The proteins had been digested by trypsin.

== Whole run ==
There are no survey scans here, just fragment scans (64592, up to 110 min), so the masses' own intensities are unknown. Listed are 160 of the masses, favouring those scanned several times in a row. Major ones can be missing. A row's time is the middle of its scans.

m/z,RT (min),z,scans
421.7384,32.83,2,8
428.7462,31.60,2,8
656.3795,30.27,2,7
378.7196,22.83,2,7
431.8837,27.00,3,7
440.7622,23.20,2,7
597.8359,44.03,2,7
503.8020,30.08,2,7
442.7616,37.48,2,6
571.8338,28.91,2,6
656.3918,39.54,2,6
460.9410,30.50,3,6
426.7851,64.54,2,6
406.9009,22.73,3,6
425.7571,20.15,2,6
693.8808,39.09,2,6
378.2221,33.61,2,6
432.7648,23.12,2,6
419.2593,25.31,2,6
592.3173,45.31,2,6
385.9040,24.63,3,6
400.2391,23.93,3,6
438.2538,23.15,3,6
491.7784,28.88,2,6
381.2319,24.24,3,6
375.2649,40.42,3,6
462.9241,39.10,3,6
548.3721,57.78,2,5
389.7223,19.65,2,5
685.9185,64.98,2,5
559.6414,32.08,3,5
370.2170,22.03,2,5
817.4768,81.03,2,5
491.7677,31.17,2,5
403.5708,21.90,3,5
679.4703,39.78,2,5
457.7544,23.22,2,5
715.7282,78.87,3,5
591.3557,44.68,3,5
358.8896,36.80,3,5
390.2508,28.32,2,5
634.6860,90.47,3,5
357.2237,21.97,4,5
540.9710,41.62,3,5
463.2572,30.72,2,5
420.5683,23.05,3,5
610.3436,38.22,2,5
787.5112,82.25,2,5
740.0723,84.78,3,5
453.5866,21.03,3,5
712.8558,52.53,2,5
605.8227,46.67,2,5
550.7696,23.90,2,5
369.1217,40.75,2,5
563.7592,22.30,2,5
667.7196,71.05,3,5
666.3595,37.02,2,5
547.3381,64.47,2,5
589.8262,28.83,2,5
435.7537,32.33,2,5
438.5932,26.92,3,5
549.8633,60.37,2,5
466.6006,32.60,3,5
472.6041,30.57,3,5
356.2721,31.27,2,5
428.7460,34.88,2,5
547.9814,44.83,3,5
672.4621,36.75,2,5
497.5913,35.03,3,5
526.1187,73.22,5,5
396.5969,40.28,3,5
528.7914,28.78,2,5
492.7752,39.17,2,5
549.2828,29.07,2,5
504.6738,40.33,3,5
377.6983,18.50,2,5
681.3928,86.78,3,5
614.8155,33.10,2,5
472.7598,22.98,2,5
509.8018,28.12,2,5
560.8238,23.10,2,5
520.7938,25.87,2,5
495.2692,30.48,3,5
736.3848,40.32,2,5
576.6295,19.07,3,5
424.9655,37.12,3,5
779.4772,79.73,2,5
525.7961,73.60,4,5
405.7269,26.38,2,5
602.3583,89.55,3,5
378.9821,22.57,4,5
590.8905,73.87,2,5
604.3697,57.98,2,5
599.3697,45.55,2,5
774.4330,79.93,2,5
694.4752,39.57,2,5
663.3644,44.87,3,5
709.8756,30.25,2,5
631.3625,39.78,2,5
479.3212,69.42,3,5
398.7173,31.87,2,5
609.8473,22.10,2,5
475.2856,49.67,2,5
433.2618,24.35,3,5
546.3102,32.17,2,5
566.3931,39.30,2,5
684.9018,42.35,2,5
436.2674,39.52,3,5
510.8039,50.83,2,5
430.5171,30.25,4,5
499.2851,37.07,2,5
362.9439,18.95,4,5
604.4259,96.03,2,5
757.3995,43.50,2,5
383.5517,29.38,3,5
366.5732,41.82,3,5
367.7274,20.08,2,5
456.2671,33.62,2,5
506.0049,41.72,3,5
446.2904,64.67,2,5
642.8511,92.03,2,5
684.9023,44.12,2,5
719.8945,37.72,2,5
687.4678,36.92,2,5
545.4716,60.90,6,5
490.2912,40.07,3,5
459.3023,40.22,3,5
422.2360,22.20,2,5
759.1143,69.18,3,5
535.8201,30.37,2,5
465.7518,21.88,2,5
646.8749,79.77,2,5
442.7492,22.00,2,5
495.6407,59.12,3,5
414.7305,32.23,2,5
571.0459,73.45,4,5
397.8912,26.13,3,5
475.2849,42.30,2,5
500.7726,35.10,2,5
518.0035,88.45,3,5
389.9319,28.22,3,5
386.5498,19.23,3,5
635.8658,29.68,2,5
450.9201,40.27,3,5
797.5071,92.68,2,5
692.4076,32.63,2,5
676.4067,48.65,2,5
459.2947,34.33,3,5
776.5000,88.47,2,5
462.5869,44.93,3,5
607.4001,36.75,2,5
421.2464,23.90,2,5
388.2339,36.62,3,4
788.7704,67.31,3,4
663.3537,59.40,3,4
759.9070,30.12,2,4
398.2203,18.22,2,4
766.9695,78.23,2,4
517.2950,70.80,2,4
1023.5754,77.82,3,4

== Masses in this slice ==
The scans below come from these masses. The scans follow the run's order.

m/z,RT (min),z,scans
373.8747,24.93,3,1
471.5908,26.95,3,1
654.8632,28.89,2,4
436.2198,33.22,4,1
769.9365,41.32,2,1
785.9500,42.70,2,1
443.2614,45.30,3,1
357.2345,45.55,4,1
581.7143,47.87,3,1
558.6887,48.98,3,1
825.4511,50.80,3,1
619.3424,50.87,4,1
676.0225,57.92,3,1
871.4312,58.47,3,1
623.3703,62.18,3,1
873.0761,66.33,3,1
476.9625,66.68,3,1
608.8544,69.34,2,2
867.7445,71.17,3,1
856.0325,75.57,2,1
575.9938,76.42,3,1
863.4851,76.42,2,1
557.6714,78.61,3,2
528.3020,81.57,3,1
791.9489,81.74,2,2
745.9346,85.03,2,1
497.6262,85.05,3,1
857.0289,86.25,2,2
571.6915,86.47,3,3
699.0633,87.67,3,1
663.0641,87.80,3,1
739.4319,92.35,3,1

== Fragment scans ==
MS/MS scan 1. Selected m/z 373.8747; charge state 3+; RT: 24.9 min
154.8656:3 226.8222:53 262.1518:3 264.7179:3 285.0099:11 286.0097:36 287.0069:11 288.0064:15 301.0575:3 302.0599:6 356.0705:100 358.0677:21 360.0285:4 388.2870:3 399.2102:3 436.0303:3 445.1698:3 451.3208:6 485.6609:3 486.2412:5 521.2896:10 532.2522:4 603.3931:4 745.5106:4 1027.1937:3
Hits:
1. [TMTpro]-TDLSHSR	high, 90%
Assignments: 262.1518 y2; 399.2102 y3; 486.2412 y4; 521.2896 b2

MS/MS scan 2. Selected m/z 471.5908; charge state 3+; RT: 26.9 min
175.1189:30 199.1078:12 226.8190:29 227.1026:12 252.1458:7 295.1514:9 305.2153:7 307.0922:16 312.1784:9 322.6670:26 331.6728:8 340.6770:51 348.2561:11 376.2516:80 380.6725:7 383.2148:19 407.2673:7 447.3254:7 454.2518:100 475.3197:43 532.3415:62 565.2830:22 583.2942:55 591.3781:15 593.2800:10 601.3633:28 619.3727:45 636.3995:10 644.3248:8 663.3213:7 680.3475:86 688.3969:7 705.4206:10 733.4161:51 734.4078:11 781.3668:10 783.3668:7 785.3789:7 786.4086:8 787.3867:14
Hits:
1. [TMTpro]-AVGSNPEAAHR	very high, 99%
Assignments: 175.1189 y1; 312.1784 y2; 383.2148 y3; 454.2518 y4; 583.2942 y5; 680.3475 y6; 340.6770 y6++; 376.2516 b1; 475.3197 b2; 532.3415 b3; 619.3727 b4; 733.4161 b5; 295.1514 y2-NH3; 565.2830 y5-H2O; 663.3213 y6-NH3; 331.6728 y6-H2O++; 601.3633 b4-H2O; 348.2561 a1; 447.3254 a2; 591.3781 a4; 705.4206 a5; 199.1078 internal-PE-CO; 227.1026 internal-PE; 305.2153 whole tag

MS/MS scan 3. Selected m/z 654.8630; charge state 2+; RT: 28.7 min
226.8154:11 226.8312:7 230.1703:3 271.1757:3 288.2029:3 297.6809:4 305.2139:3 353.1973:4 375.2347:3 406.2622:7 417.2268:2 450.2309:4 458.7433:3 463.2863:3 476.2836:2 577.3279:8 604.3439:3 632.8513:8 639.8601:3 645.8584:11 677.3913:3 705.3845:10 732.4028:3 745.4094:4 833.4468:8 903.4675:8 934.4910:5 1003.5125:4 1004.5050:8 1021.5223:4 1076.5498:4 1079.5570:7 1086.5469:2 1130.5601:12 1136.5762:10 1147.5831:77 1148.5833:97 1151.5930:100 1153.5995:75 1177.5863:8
Hits:
1. [TMTpro]-TGNQQTSLR	very high, 99%
Assignments: 288.2029 y2; 375.2347 y3; 476.2836 y4; 604.3439 y5; 732.4028 y6; 903.4675 y8; 406.2622 b1; 463.2863 b2; 577.3279 b3; 705.3845 b4; 833.4468 b5; 934.4910 b6; 1021.5223 b7; 271.1757 y2-NH3; 1003.5125 b7-H2O; 1004.5050 b7-NH3; 677.3913 a4; 645.8584 parent-H2O++; 305.2139 whole tag

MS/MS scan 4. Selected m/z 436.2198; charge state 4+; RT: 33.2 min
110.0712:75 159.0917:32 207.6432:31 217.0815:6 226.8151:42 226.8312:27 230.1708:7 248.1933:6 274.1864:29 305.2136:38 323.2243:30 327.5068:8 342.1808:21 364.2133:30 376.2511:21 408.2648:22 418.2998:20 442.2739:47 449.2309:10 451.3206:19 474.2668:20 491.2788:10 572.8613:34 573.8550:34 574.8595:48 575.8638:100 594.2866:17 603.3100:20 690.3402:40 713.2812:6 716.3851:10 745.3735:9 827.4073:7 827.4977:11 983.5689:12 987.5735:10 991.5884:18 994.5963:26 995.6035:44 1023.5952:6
Hits:
1. [TMTpro]-HWGETHSEAEVR	very high, 99%
Assignments: 274.1864 y2; 474.2668 y4; 603.3100 y5; 690.3402 y6; 827.4073 y7; 442.2739 b1; 449.2309 b5-H2O++; 110.0712 imm(H); 159.0917 imm(W); 305.2136 whole tag

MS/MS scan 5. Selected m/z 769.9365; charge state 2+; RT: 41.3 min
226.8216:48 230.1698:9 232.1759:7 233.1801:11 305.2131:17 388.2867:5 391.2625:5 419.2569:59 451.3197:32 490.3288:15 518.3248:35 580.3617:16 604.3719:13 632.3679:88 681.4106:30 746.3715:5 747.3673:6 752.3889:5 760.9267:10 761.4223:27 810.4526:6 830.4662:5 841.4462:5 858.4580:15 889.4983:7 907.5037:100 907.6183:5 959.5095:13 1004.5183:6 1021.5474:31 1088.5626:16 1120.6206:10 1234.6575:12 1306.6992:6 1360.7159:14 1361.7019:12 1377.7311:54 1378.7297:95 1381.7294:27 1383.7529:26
Hits:
1. [TMTpro]-NVNPETEK[TMTpro]	very high, 99%
Assignments: 451.3197 y1; 580.3617 y2; 681.4106 y3; 810.4526 y4; 907.5037 y5; 1021.5474 y6; 1120.6206 y7; 419.2569 b1; 518.3248 b2; 632.3679 b3; 858.4580 b5; 959.5095 b6; 1088.5626 b7; 889.4983 y5-H2O; 1004.5183 y6-NH3; 391.2625 a1; 490.3288 a2; 604.3719 a3; 830.4662 a5; 760.9267 parent-H2O++; 761.4223 parent-NH3++; 305.2131 whole tag

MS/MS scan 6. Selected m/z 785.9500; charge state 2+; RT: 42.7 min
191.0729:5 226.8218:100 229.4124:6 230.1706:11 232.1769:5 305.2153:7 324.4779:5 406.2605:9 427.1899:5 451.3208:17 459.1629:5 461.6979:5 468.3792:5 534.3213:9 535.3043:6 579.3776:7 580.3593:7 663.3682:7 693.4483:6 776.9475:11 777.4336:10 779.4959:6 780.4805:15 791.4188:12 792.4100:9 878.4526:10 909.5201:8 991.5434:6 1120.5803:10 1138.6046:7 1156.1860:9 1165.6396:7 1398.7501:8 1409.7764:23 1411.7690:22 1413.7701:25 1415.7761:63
Hits:
1. [TMTpro]-TQQESLQ[Deamidated]K[TMTpro]	very high, 99%
Assignments: 451.3208 y1; 580.3593 y2; 693.4483 y3; 780.4805 y4; 909.5201 y5; 1165.6396 y7; 406.2605 b1; 534.3213 b2; 791.4188 b4; 878.4526 b5; 991.5434 b6; 1120.5803 b7; 776.9475 parent-H2O++; 777.4336 parent-NH3++; 305.2153 whole tag

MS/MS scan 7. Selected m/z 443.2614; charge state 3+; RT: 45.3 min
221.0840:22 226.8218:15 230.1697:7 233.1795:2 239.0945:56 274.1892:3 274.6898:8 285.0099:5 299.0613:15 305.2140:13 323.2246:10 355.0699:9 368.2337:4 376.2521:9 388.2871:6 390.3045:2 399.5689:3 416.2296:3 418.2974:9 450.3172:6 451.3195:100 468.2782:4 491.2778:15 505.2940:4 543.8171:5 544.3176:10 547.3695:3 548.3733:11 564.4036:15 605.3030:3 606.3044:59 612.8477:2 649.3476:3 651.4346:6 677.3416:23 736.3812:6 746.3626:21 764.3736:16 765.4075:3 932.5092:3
Hits:
1. [TMTpro]-ADDASLK[TMTpro]	very high, 99%
Assignments: 451.3195 y1; 564.4036 y2; 651.4346 y3; 376.2521 b1; 491.2778 b2; 606.3044 b3; 677.3416 b4; 764.3736 b5; 274.1892 y2-NH3++; 746.3626 b5-H2O; 649.3476 a4; 736.3812 a5; 305.2140 whole tag

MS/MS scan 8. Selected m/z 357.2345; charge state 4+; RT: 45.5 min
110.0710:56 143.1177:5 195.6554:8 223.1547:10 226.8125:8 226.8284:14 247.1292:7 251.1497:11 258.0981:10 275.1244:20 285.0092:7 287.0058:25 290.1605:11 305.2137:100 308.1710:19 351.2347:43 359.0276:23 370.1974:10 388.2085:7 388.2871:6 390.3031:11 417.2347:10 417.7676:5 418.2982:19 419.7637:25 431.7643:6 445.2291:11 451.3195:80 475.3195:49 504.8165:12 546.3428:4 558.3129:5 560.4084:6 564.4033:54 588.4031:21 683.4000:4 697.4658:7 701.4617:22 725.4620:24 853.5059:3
Hits:
1. [TMTpro]-LGIHHIK[TMTpro]	very high, 99%
Assignments: 451.3195 y1; 564.4033 y2; 701.4617 y3; 351.2347 y3++; 419.7637 y4++; 504.8165 y6++; 418.2982 b1; 475.3195 b2; 588.4031 b3; 725.4620 b4; 431.7643 b5++; 390.3031 a1; 560.4084 a3; 697.4658 a4; 223.1547 internal-IH-CO; 247.1292 internal-HH-CO; 251.1497 internal-IH; 275.1244 internal-HH; 308.1710 internal-GIH; 388.2085 internal-IHH; 445.2291 internal-GIHH; 110.0710 imm(H); 305.2137 whole tag

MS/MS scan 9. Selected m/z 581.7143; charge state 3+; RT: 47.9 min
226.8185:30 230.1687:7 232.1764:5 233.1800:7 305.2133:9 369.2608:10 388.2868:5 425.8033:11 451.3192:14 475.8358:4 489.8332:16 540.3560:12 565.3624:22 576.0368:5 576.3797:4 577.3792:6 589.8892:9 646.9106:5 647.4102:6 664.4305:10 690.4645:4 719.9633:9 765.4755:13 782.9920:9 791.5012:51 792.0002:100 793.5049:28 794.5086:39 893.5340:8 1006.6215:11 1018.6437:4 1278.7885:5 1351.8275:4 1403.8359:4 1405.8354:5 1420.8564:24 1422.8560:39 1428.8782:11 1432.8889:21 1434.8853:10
Hits:
1. [TMTpro]-K[TMTpro]LQTVNK[TMTpro]	very high, 99%
Assignments: 451.3192 y1; 565.3624 y2; 664.4305 y3; 765.4755 y4; 893.5340 y5; 1006.6215 y6; 369.2608 b1++; 425.8033 b2++; 489.8332 b3++; 540.3560 b4++; 589.8892 b5++; 646.9106 b6++; 647.4102 y3-NH3; 576.0368 parent-NH3+++; 305.2133 whole tag

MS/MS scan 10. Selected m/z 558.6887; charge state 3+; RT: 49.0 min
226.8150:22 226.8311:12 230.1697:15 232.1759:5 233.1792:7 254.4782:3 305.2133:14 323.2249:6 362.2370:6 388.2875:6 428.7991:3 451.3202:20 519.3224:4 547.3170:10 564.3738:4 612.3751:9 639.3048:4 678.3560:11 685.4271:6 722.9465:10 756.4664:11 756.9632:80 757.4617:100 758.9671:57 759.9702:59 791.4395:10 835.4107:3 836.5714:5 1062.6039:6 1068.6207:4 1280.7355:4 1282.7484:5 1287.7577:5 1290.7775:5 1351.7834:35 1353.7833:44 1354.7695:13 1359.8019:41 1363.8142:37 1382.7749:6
Hits:
1. [TMTpro]-GGQMLK[TMTpro]K[TMTpro]	high, 90%
Assignments: 451.3202 y1; 564.3738 y4++; 362.2370 b1; 547.3170 b3; 678.3560 b4; 791.4395 b5; 612.3751 b6++; 519.3224 a3; 305.2133 whole tag

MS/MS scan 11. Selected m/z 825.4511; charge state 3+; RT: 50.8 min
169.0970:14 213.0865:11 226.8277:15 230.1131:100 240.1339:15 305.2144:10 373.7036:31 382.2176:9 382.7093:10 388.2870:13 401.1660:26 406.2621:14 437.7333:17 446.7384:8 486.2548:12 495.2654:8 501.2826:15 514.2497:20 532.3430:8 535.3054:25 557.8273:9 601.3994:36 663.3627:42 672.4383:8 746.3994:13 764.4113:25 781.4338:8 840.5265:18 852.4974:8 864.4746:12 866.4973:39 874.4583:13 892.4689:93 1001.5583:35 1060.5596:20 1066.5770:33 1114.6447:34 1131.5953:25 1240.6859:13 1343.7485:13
Hits:
1. [TMTpro]-TEQTQPAAPAK[TMTpro]PTSDIPN	very high, 99%
Assignments: 230.1131 y2; 1343.7485 y10; 406.2621 b1; 535.3054 b2; 663.3627 b3; 764.4113 b4; 892.4689 b5; 1060.5596 b7; 1131.5953 b8; 866.4973 b11++; 1066.5770 b15++; 213.0865 y2-NH3; 746.3994 b4-H2O; 874.4583 b5-H2O; 864.4746 a5; 169.0970 internal-PA; 240.1339 internal-PAA; 401.1660 internal-PTSD; 514.2497 internal-PTSDI; 601.3994 internal-PAK[TMTpro]; 672.4383 internal-APAK[TMTpro]; 840.5265 internal-PAAPAK[TMTpro]; 305.2144 whole tag

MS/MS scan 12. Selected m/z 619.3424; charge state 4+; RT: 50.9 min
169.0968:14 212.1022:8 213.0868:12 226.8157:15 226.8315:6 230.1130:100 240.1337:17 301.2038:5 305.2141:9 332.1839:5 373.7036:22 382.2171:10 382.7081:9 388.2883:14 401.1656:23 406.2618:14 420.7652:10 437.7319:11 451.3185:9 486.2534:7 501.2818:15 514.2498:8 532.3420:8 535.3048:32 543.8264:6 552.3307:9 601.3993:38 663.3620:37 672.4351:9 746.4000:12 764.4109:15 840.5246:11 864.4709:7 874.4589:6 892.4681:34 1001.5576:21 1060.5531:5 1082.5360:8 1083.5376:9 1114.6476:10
Same neutral mass as scan 11, in a different charge state and at about the same time. The peaks in common include scan 11's b1, b2, b3, b4, b5, b7 and y2.
Hits:
1. [TMTpro]-TEQTQPAAPAK[TMTpro]PTSDIPN	high, 90%
Assignments: 230.1130 y2; 406.2618 b1; 535.3048 b2; 663.3620 b3; 764.4109 b4; 892.4681 b5; 1060.5531 b7; 212.1022 y2-H2O; 213.0868 y2-NH3; 746.4000 b4-H2O; 874.4589 b5-H2O; 864.4709 a5; 169.0968 internal-PA; 240.1337 internal-PAA; 401.1656 internal-PTSD; 514.2498 internal-PTSDI; 601.3993 internal-PAK[TMTpro]; 672.4351 internal-APAK[TMTpro]; 840.5246 internal-PAAPAK[TMTpro]; 305.2141 whole tag

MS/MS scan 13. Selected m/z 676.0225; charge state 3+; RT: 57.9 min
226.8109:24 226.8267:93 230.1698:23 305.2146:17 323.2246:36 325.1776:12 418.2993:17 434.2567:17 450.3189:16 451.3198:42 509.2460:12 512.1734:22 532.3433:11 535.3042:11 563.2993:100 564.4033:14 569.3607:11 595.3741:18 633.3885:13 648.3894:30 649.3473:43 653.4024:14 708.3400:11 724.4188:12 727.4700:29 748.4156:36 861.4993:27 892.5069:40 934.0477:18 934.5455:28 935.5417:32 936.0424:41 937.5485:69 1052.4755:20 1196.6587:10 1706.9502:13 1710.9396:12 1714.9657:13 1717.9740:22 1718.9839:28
Hits:
1. [TMTpro]-SQEVLIGSAEQAGGGYR	high, 90%
Assignments: 509.2460 y5; 708.3400 y7; 1052.4755 y11; 649.3473 b3; 748.4156 b4; 861.4993 b5; 305.2146 whole tag

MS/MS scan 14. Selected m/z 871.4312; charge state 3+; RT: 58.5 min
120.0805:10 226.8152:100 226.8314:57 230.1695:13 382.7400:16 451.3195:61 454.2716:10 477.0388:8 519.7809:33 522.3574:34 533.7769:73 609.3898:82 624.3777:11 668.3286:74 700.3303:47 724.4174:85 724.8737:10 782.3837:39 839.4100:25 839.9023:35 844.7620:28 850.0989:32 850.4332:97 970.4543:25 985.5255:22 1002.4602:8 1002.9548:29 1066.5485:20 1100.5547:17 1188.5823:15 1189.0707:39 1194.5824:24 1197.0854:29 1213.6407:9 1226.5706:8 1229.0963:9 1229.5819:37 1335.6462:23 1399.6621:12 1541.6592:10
Hits:
1. [TMTpro]-YRPETDM[Oxidation]ADLDNFDSAK[TMTpro]	very high, 99%
Assignments: 451.3195 y1; 522.3574 y2; 609.3898 y3; 724.4174 y4; 985.5255 y6; 1100.5547 y7; 1213.6407 y8; 624.3777 b2; 1066.5485 b6; 533.7769 b6++; 1399.6621 b9; 700.3303 b9++; 1002.4602 b14++; 1335.6462 b9-CH4SO; 850.0989 parent-CH4SO+++; 120.0805 imm(F)

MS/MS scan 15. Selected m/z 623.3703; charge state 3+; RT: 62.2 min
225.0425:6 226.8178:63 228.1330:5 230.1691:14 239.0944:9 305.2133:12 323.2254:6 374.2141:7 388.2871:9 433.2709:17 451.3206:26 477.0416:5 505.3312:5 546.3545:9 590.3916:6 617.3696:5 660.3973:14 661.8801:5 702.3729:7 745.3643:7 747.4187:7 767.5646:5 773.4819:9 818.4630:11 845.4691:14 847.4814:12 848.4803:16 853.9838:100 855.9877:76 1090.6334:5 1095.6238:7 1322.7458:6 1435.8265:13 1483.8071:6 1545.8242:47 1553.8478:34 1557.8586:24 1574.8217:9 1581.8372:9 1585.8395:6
Hits:
1. [TMTpro]-QLNLTSNWK[TMTpro]R	moderate, 75%
2. another sequence or form	very low, 25%
Assignments: 1095.6238 y6; 1322.7458 y8; 661.8801 y8++; 1435.8265 y9; 433.2709 b1; 546.3545 b2; 660.3973 b3; 773.4819 b4; 590.3916 y2-NH3; 617.3696 parent-H2O+++; 305.2133 whole tag

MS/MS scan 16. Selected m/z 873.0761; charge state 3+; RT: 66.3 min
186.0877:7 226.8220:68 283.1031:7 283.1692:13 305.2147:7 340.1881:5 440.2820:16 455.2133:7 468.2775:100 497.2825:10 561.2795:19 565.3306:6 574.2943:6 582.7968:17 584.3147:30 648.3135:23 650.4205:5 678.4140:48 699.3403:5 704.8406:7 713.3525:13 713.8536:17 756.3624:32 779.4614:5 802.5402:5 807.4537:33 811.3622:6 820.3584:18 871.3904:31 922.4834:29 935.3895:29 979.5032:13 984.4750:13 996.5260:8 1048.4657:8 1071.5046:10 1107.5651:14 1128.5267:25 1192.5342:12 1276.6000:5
Hits:
1. [TMTpro]-YPLEDGQGNFGSIDGDSPAAM[Oxidation]R	very high, 99%
Assignments: 561.2795 y5; 648.3135 y6; 820.3584 y8; 935.3895 y9; 1048.4657 y10; 1192.5342 y12; 468.2775 b1; 565.3306 b2; 678.4140 b3; 807.4537 b4; 922.4834 b5; 979.5032 b6; 1107.5651 b7; 497.2825 y5-CH4SO; 584.3147 y6-CH4SO; 699.3403 y7-CH4SO; 756.3624 y8-CH4SO; 871.3904 y9-CH4SO; 984.4750 y10-CH4SO; 1071.5046 y11-CH4SO; 1128.5267 y12-CH4SO; 440.2820 a1; 650.4205 a3; 779.4614 a4; 186.0877 internal-GQ; 340.1881 internal-PLE; 455.2133 internal-PLED; 305.2147 whole tag

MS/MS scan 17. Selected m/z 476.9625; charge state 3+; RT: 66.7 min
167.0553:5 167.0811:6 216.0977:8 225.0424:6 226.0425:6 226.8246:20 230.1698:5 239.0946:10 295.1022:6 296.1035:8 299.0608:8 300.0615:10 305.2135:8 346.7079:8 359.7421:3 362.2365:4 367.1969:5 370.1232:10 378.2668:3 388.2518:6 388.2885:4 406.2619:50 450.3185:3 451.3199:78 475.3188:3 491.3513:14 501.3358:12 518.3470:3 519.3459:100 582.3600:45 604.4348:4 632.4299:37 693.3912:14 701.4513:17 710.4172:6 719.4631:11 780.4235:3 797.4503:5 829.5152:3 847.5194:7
Hits:
1. [TMTpro]-TILSQMK[TMTpro]	very high, 99%
Assignments: 451.3199 y1; 582.3600 y2; 710.4172 y3; 797.4503 y4; 406.2619 b1; 519.3459 b2; 632.4299 b3; 719.4631 b4; 847.5194 b5; 693.3912 y3-NH3; 780.4235 y4-NH3; 501.3358 b2-H2O; 701.4513 b4-H2O; 829.5152 b5-H2O; 378.2668 a1; 491.3513 a2; 604.4348 a3; 216.0977 internal-SQ; 305.2135 whole tag

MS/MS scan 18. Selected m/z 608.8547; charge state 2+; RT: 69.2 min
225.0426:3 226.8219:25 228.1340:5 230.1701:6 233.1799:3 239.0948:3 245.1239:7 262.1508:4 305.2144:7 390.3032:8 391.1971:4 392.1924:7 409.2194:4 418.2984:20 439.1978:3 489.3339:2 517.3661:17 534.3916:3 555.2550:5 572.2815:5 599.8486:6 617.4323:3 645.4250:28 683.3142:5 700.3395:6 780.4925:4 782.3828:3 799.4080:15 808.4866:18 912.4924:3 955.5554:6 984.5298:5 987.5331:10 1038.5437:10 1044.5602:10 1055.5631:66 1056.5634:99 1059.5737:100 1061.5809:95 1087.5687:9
Hits:
1. [TMTpro]-IVQYFSR	high, 90%
2. [TMTpro]-LVQYFSR	very low, 5%
Mass alone cannot separate the I and L versions.
Assignments (top candidate): 262.1508 y2; 409.2194 y3; 572.2815 y4; 700.3395 y5; 799.4080 y6; 418.2984 b1; 517.3661 b2; 645.4250 b3; 808.4866 b4; 955.5554 b5; 245.1239 y2-NH3; 392.1924 y3-NH3; 555.2550 y4-NH3; 683.3142 y5-NH3; 782.3828 y6-NH3; 390.3032 a1; 617.4323 a3; 780.4925 a4; 599.8486 parent-H2O++; 391.1971 internal-VQY; 439.1978 internal-QYF; 305.2144 whole tag

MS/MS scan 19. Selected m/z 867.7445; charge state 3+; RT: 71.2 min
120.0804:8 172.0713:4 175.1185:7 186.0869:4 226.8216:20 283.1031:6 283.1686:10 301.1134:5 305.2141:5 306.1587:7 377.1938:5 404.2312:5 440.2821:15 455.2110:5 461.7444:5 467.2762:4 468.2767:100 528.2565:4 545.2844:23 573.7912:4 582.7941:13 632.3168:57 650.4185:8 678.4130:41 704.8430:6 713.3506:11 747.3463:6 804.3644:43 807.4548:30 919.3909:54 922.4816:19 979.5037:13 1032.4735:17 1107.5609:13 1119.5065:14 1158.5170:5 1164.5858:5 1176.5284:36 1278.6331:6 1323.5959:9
Against scan 16, the neutral mass is about 15.99 Da lighter. The peaks in common include scan 16's b1, b3, b4, b5, b6 and b7. Moved by the same mass: scan 16's y5 to 545.2844, y6 to 632.3168, y8 to 804.3644, y9 to 919.3909, y10 to 1032.4735.
Hits:
1. [TMTpro]-YPLEDGQGNFGSIDGDSPAAMR	very high, 99%
Assignments: 175.1185 y1; 306.1587 y2; 377.1938 y3; 545.2844 y5; 632.3168 y6; 747.3463 y7; 804.3644 y8; 919.3909 y9; 1032.4735 y10; 1119.5065 y11; 1176.5284 y12; 1323.5959 y13; 468.2767 b1; 678.4130 b3; 807.4548 b4; 922.4816 b5; 979.5037 b6; 1107.5609 b7; 1164.5858 b8; 1278.6331 b9; 528.2565 y5-NH3; 1158.5170 y12-H2O; 440.2821 a1; 650.4185 a3; 172.0713 internal-GN; 186.0869 internal-GQ; 301.1134 internal-DGQ; 455.2110 internal-PLED; 120.0804 imm(F); 305.2141 whole tag

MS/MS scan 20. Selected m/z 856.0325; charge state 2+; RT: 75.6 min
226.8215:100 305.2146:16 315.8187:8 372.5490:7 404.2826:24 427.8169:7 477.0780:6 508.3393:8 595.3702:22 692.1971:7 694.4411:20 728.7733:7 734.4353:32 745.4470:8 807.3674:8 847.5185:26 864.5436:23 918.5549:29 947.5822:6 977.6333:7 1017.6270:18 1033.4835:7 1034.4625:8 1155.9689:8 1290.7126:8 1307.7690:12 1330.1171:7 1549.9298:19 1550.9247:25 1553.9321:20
Hits:
1. [TMTpro]-VSGSVIAVVSGK[TMTpro]	very high, 99%
Assignments: 508.3393 y2; 595.3702 y3; 694.4411 y4; 864.5436 y6; 977.6333 y7; 1307.7690 y11; 404.2826 b1; 734.4353 b5; 847.5185 b6; 918.5549 b7; 1017.6270 b8; 305.2146 whole tag

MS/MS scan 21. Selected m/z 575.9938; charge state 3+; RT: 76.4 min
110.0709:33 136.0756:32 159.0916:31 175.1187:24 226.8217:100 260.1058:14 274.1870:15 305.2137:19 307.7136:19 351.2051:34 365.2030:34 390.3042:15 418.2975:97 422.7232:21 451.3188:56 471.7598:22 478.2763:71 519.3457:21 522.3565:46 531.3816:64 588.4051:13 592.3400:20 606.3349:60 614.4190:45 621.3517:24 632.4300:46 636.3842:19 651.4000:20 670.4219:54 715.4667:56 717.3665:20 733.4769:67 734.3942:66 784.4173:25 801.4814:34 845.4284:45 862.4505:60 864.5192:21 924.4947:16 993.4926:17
Hits:
1. [TMTpro]-LLTTMQQQGFVR	very high, 99%
Assignments: 175.1187 y1; 274.1870 y2; 478.2763 y4; 606.3349 y5; 734.3942 y6; 862.4505 y7; 993.4926 y8; 418.2975 b1; 531.3816 b2; 632.4300 b3; 733.4769 b4; 864.5192 b5; 717.3665 y6-NH3; 845.4284 y7-NH3; 614.4190 b3-H2O; 715.4667 b4-H2O; 390.3042 a1; 260.1058 internal-MQ; 305.2137 whole tag

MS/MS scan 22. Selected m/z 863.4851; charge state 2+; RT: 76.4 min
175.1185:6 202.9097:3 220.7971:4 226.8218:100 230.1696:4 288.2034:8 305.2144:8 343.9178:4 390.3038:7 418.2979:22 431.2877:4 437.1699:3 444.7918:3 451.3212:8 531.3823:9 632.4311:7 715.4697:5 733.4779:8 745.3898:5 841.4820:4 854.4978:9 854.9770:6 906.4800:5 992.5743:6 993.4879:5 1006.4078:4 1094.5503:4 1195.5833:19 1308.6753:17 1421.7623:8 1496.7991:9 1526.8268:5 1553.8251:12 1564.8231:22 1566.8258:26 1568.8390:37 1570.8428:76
The same neutral mass as scan 21, at another charge and at about the same time. Shared peaks include scan 21's b1, b2, b3, b4, y1 and y8.
Hits:
1. [TMTpro]-LLTTMQQQGFVR	very high, 99%
Assignments: 175.1185 y1; 993.4879 y8; 1094.5503 y9; 1195.5833 y10; 1308.6753 y11; 418.2979 b1; 531.3823 b2; 632.4311 b3; 733.4779 b4; 992.5743 b6; 715.4697 b4-H2O; 390.3038 a1; 854.9770 parent-NH3++; 305.2144 whole tag

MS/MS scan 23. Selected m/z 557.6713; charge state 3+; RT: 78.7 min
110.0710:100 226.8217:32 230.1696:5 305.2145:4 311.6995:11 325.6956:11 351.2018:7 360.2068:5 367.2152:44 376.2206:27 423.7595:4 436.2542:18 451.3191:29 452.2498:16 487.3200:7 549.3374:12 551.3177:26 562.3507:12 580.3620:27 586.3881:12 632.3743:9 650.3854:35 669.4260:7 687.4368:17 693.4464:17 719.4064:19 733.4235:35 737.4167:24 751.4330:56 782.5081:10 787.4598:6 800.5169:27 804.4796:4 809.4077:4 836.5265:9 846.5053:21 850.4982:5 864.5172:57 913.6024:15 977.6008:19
Hits:
1. [TMTpro]-MLTSLQLEK[TMTpro]	very high, 99%
Assignments: 451.3191 y1; 580.3620 y2; 693.4464 y3; 436.2542 b1; 549.3374 b2; 650.3854 b3; 737.4167 b4; 850.4982 b5; 562.3507 y2-H2O; 804.4796 y4-NH3; 632.3743 b3-H2O; 719.4064 b4-H2O; 305.2145 whole tag

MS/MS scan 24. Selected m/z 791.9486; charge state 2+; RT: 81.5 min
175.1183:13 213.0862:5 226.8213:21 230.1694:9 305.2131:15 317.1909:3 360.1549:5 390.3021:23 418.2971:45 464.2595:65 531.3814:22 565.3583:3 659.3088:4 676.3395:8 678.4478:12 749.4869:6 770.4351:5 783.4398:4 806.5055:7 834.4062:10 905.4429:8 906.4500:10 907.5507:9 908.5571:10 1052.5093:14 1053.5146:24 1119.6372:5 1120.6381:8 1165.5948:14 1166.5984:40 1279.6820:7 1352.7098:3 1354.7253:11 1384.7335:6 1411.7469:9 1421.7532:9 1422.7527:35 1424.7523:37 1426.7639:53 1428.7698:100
Hits:
1. [TMTpro]-IIFAGTPDFAAR	very high, 99%
Assignments: 175.1183 y1; 317.1909 y3; 464.2595 y4; 676.3395 y6; 834.4062 y8; 905.4429 y9; 1052.5093 y10; 1165.5948 y11; 418.2971 b1; 531.3814 b2; 678.4478 b3; 749.4869 b4; 806.5055 b5; 907.5507 b6; 1119.6372 b8; 659.3088 y6-NH3; 390.3021 a1; 783.4398 parent-NH3++; 360.1549 internal-PDF; 305.2131 whole tag; 908.5571 b6 iso1

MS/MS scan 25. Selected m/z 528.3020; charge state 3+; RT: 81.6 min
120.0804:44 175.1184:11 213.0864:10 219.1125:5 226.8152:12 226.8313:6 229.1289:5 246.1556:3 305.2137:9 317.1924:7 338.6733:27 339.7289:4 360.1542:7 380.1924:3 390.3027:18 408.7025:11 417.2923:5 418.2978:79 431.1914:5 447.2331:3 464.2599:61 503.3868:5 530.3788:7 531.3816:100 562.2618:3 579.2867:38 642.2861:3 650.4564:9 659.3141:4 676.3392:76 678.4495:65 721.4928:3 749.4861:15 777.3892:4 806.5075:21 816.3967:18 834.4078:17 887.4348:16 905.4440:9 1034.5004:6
Same neutral mass as scan 24, at another charge and at about the same time. The peaks in common include scan 24's b4, b5, y1, y3, y4, y6, y8 and y9.
Hits:
1. [TMTpro]-IIFAGTPDFAAR	very high, 99%
Assignments: 175.1184 y1; 246.1556 y2; 317.1924 y3; 464.2599 y4; 579.2867 y5; 676.3392 y6; 338.6733 y6++; 777.3892 y7; 834.4078 y8; 905.4440 y9; 418.2978 b1; 531.3816 b2; 678.4495 b3; 749.4861 b4; 806.5075 b5; 229.1289 y2-NH3; 447.2331 y4-NH3; 562.2618 y5-NH3; 659.3141 y6-NH3; 380.1924 y7-H2O++; 816.3967 y8-H2O; 408.7025 y8-H2O++; 887.4348 y9-H2O; 1034.5004 y10-H2O; 390.3027 a1; 503.3868 a2; 650.4564 a3; 721.4928 a4; 213.0864 internal-PD; 219.1125 internal-FA; 360.1542 internal-PDF; 431.1914 internal-PDFA; 120.0804 imm(F); 305.2137 whole tag

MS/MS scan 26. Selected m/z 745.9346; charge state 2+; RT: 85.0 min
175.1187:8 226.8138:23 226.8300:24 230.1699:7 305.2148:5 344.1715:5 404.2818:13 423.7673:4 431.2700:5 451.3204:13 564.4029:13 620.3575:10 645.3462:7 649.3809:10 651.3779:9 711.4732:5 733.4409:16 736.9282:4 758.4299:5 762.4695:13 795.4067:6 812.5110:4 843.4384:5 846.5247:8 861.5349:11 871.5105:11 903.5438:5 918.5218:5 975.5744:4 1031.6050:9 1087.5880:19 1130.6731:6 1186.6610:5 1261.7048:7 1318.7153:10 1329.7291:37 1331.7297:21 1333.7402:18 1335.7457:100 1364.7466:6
Hits:
1. [TMTpro]-VSEIIGQVWR	very high, 99%
Assignments: 175.1187 y1; 645.3462 y5; 758.4299 y6; 871.5105 y7; 1087.5880 y9; 404.2818 b1; 620.3575 b3; 733.4409 b4; 846.5247 b5; 903.5438 b6; 1031.6050 b7; 1130.6731 b8; 344.1715 y2-NH3; 736.9282 parent-H2O++; 305.2148 whole tag

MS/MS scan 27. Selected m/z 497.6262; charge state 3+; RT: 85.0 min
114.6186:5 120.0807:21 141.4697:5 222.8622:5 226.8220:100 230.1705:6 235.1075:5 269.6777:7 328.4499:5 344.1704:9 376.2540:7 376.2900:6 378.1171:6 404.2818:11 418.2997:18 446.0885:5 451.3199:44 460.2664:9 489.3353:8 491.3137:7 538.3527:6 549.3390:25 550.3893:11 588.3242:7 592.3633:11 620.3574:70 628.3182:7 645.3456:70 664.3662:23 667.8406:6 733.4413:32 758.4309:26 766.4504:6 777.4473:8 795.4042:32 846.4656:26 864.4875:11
Same neutral mass as scan 26, in a different charge state and at about the same time. Recurring here: scan 26's b1, b3, b4, y5 and y6.
Hits:
1. [TMTpro]-VSEIIGQVWR	very high, 99%
Assignments: 460.2664 y3; 588.3242 y4; 645.3456 y5; 758.4309 y6; 404.2818 b1; 491.3137 b2; 620.3574 b3; 733.4413 b4; 344.1704 y2-NH3; 628.3182 y5-NH3; 376.2900 a1; 592.3633 a3

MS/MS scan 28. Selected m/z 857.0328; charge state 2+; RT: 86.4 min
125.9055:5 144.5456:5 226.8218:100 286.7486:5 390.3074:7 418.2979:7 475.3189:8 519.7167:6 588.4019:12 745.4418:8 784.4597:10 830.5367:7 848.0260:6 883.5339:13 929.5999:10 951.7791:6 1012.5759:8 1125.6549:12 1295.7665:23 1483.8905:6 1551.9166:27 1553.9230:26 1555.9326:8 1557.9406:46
Hits:
1. [TMTpro]-LGLIEVQAPILSR	very high, 99%
Assignments: 784.4597 y7; 883.5339 y8; 1012.5759 y9; 1125.6549 y10; 1295.7665 y12; 418.2979 b1; 475.3189 b2; 588.4019 b3; 830.5367 b5; 929.5999 b6; 848.0260 parent-H2O++

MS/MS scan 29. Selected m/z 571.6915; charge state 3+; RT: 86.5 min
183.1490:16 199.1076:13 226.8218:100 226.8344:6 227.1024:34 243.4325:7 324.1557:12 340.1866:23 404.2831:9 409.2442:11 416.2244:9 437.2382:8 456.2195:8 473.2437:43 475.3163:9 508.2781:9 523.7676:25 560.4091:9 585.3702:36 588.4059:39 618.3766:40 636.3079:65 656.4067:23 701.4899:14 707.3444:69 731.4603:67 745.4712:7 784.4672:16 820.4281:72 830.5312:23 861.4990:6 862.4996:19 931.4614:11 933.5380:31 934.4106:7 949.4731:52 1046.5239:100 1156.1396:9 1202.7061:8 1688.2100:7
The same neutral mass as scan 28, in a different charge state and at about the same time. Shared peaks include that scan's b2, b3, b5 and y7.
Hits:
1. [TMTpro]-LGLIEVQAPILSR	very high, 99%
Assignments: 585.3702 y5; 656.4067 y6; 784.4672 y7; 475.3163 b2; 588.4059 b3; 701.4899 b4; 830.5312 b5; 560.4091 a3

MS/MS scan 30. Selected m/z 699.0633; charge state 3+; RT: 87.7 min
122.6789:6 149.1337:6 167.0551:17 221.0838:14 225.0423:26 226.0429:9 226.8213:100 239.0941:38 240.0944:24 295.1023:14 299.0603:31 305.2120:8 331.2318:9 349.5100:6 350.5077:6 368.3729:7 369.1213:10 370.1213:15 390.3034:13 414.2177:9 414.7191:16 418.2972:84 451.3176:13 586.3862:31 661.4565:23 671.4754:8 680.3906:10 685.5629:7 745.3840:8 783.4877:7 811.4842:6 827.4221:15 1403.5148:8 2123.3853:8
Hits:
1. [TMTpro]-LDFM[Oxidation]PALYYPIK[TMTpro]	low, 60%
2. [TMTpro]-LDFM[Oxidation]PALYYPLK[TMTpro]	very low, 30%
Mass alone cannot separate the I and L versions.
Assignments (top candidate): 451.3176 y1; 661.4565 y3; 331.2318 y3++; 418.2972 b1; 680.3906 b3; 827.4221 b4; 390.3034 a1; 305.2120 whole tag

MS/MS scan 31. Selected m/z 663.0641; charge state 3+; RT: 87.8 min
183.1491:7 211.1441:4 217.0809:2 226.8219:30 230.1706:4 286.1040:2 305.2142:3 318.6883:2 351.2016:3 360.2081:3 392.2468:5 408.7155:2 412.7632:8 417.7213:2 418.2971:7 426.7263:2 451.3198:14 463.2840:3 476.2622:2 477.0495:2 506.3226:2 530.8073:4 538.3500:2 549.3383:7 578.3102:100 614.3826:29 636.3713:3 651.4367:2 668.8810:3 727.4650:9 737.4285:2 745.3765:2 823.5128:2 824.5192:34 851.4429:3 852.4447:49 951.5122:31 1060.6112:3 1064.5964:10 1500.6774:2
Hits:
1. [TMTpro]-IMSTDVLVPLYK[TMTpro]	very high, 99%
Assignments: 451.3198 y1; 614.3826 y2; 727.4650 y3; 824.5192 y4; 412.7632 y4++; 418.2971 b1; 549.3383 b2; 636.3713 b3; 852.4447 b5; 951.5122 b6; 1064.5964 b7; 183.1491 internal-PL-CO; 211.1441 internal-PL; 217.0809 internal-TD; 305.2142 whole tag

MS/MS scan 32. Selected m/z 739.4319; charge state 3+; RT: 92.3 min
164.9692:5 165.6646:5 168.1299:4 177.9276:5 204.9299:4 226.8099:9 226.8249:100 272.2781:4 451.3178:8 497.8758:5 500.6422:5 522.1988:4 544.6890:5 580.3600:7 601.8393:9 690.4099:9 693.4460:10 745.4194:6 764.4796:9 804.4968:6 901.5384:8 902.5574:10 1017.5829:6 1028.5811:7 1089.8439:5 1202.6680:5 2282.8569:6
Hits:
1. [TMTpro]-ALSNIVDNAIHALEK[TMTpro]	very high, 99%
Assignments: 451.3178 y1; 580.3600 y2; 693.4460 y3; 764.4796 y4; 901.5384 y5; 690.4099 b4; 902.5574 b6; 1017.5829 b7; 1202.6680 b9

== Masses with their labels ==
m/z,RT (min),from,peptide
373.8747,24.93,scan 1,[TMTpro]-TDLSHSR
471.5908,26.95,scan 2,[TMTpro]-AVGSNPEAAHR
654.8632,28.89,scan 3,[TMTpro]-TGNQQTSLR
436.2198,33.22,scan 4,[TMTpro]-HWGETHSEAEVR
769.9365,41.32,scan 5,[TMTpro]-NVNPETEK[TMTpro]
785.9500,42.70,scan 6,[TMTpro]-TQQESLQ[Deamidated]K[TMTpro]
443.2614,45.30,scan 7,[TMTpro]-ADDASLK[TMTpro]
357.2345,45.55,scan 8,[TMTpro]-LGIHHIK[TMTpro]
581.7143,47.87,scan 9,[TMTpro]-K[TMTpro]LQTVNK[TMTpro]
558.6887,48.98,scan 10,[TMTpro]-GGQMLK[TMTpro]K[TMTpro]
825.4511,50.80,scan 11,[TMTpro]-TEQTQPAAPAK[TMTpro]PTSDIPN
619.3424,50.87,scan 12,[TMTpro]-TEQTQPAAPAK[TMTpro]PTSDIPN
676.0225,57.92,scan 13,[TMTpro]-SQEVLIGSAEQAGGGYR
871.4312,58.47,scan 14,[TMTpro]-YRPETDM[Oxidation]ADLDNFDSAK[TMTpro]
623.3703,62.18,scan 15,[TMTpro]-QLNLTSNWK[TMTpro]R (uncertain)
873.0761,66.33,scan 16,[TMTpro]-YPLEDGQGNFGSIDGDSPAAM[Oxidation]R
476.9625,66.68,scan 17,[TMTpro]-TILSQMK[TMTpro]
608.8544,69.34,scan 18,[TMTpro]-IVQYFSR
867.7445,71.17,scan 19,[TMTpro]-YPLEDGQGNFGSIDGDSPAAMR
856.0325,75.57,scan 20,[TMTpro]-VSGSVIAVVSGK[TMTpro]
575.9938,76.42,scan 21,[TMTpro]-LLTTMQQQGFVR
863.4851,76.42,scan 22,[TMTpro]-LLTTMQQQGFVR
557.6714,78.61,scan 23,[TMTpro]-MLTSLQLEK[TMTpro]
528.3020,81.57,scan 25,[TMTpro]-IIFAGTPDFAAR
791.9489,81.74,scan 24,[TMTpro]-IIFAGTPDFAAR
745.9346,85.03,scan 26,[TMTpro]-VSEIIGQVWR
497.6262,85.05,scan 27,[TMTpro]-VSEIIGQVWR
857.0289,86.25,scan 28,[TMTpro]-LGLIEVQAPILSR
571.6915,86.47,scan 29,[TMTpro]-LGLIEVQAPILSR
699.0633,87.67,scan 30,[TMTpro]-LDFM[Oxidation]PALYYPIK[TMTpro] (I or L uncertain)
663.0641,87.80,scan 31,[TMTpro]-IMSTDVLVPLYK[TMTpro]
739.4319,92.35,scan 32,[TMTpro]-ALSNIVDNAIHALEK[TMTpro]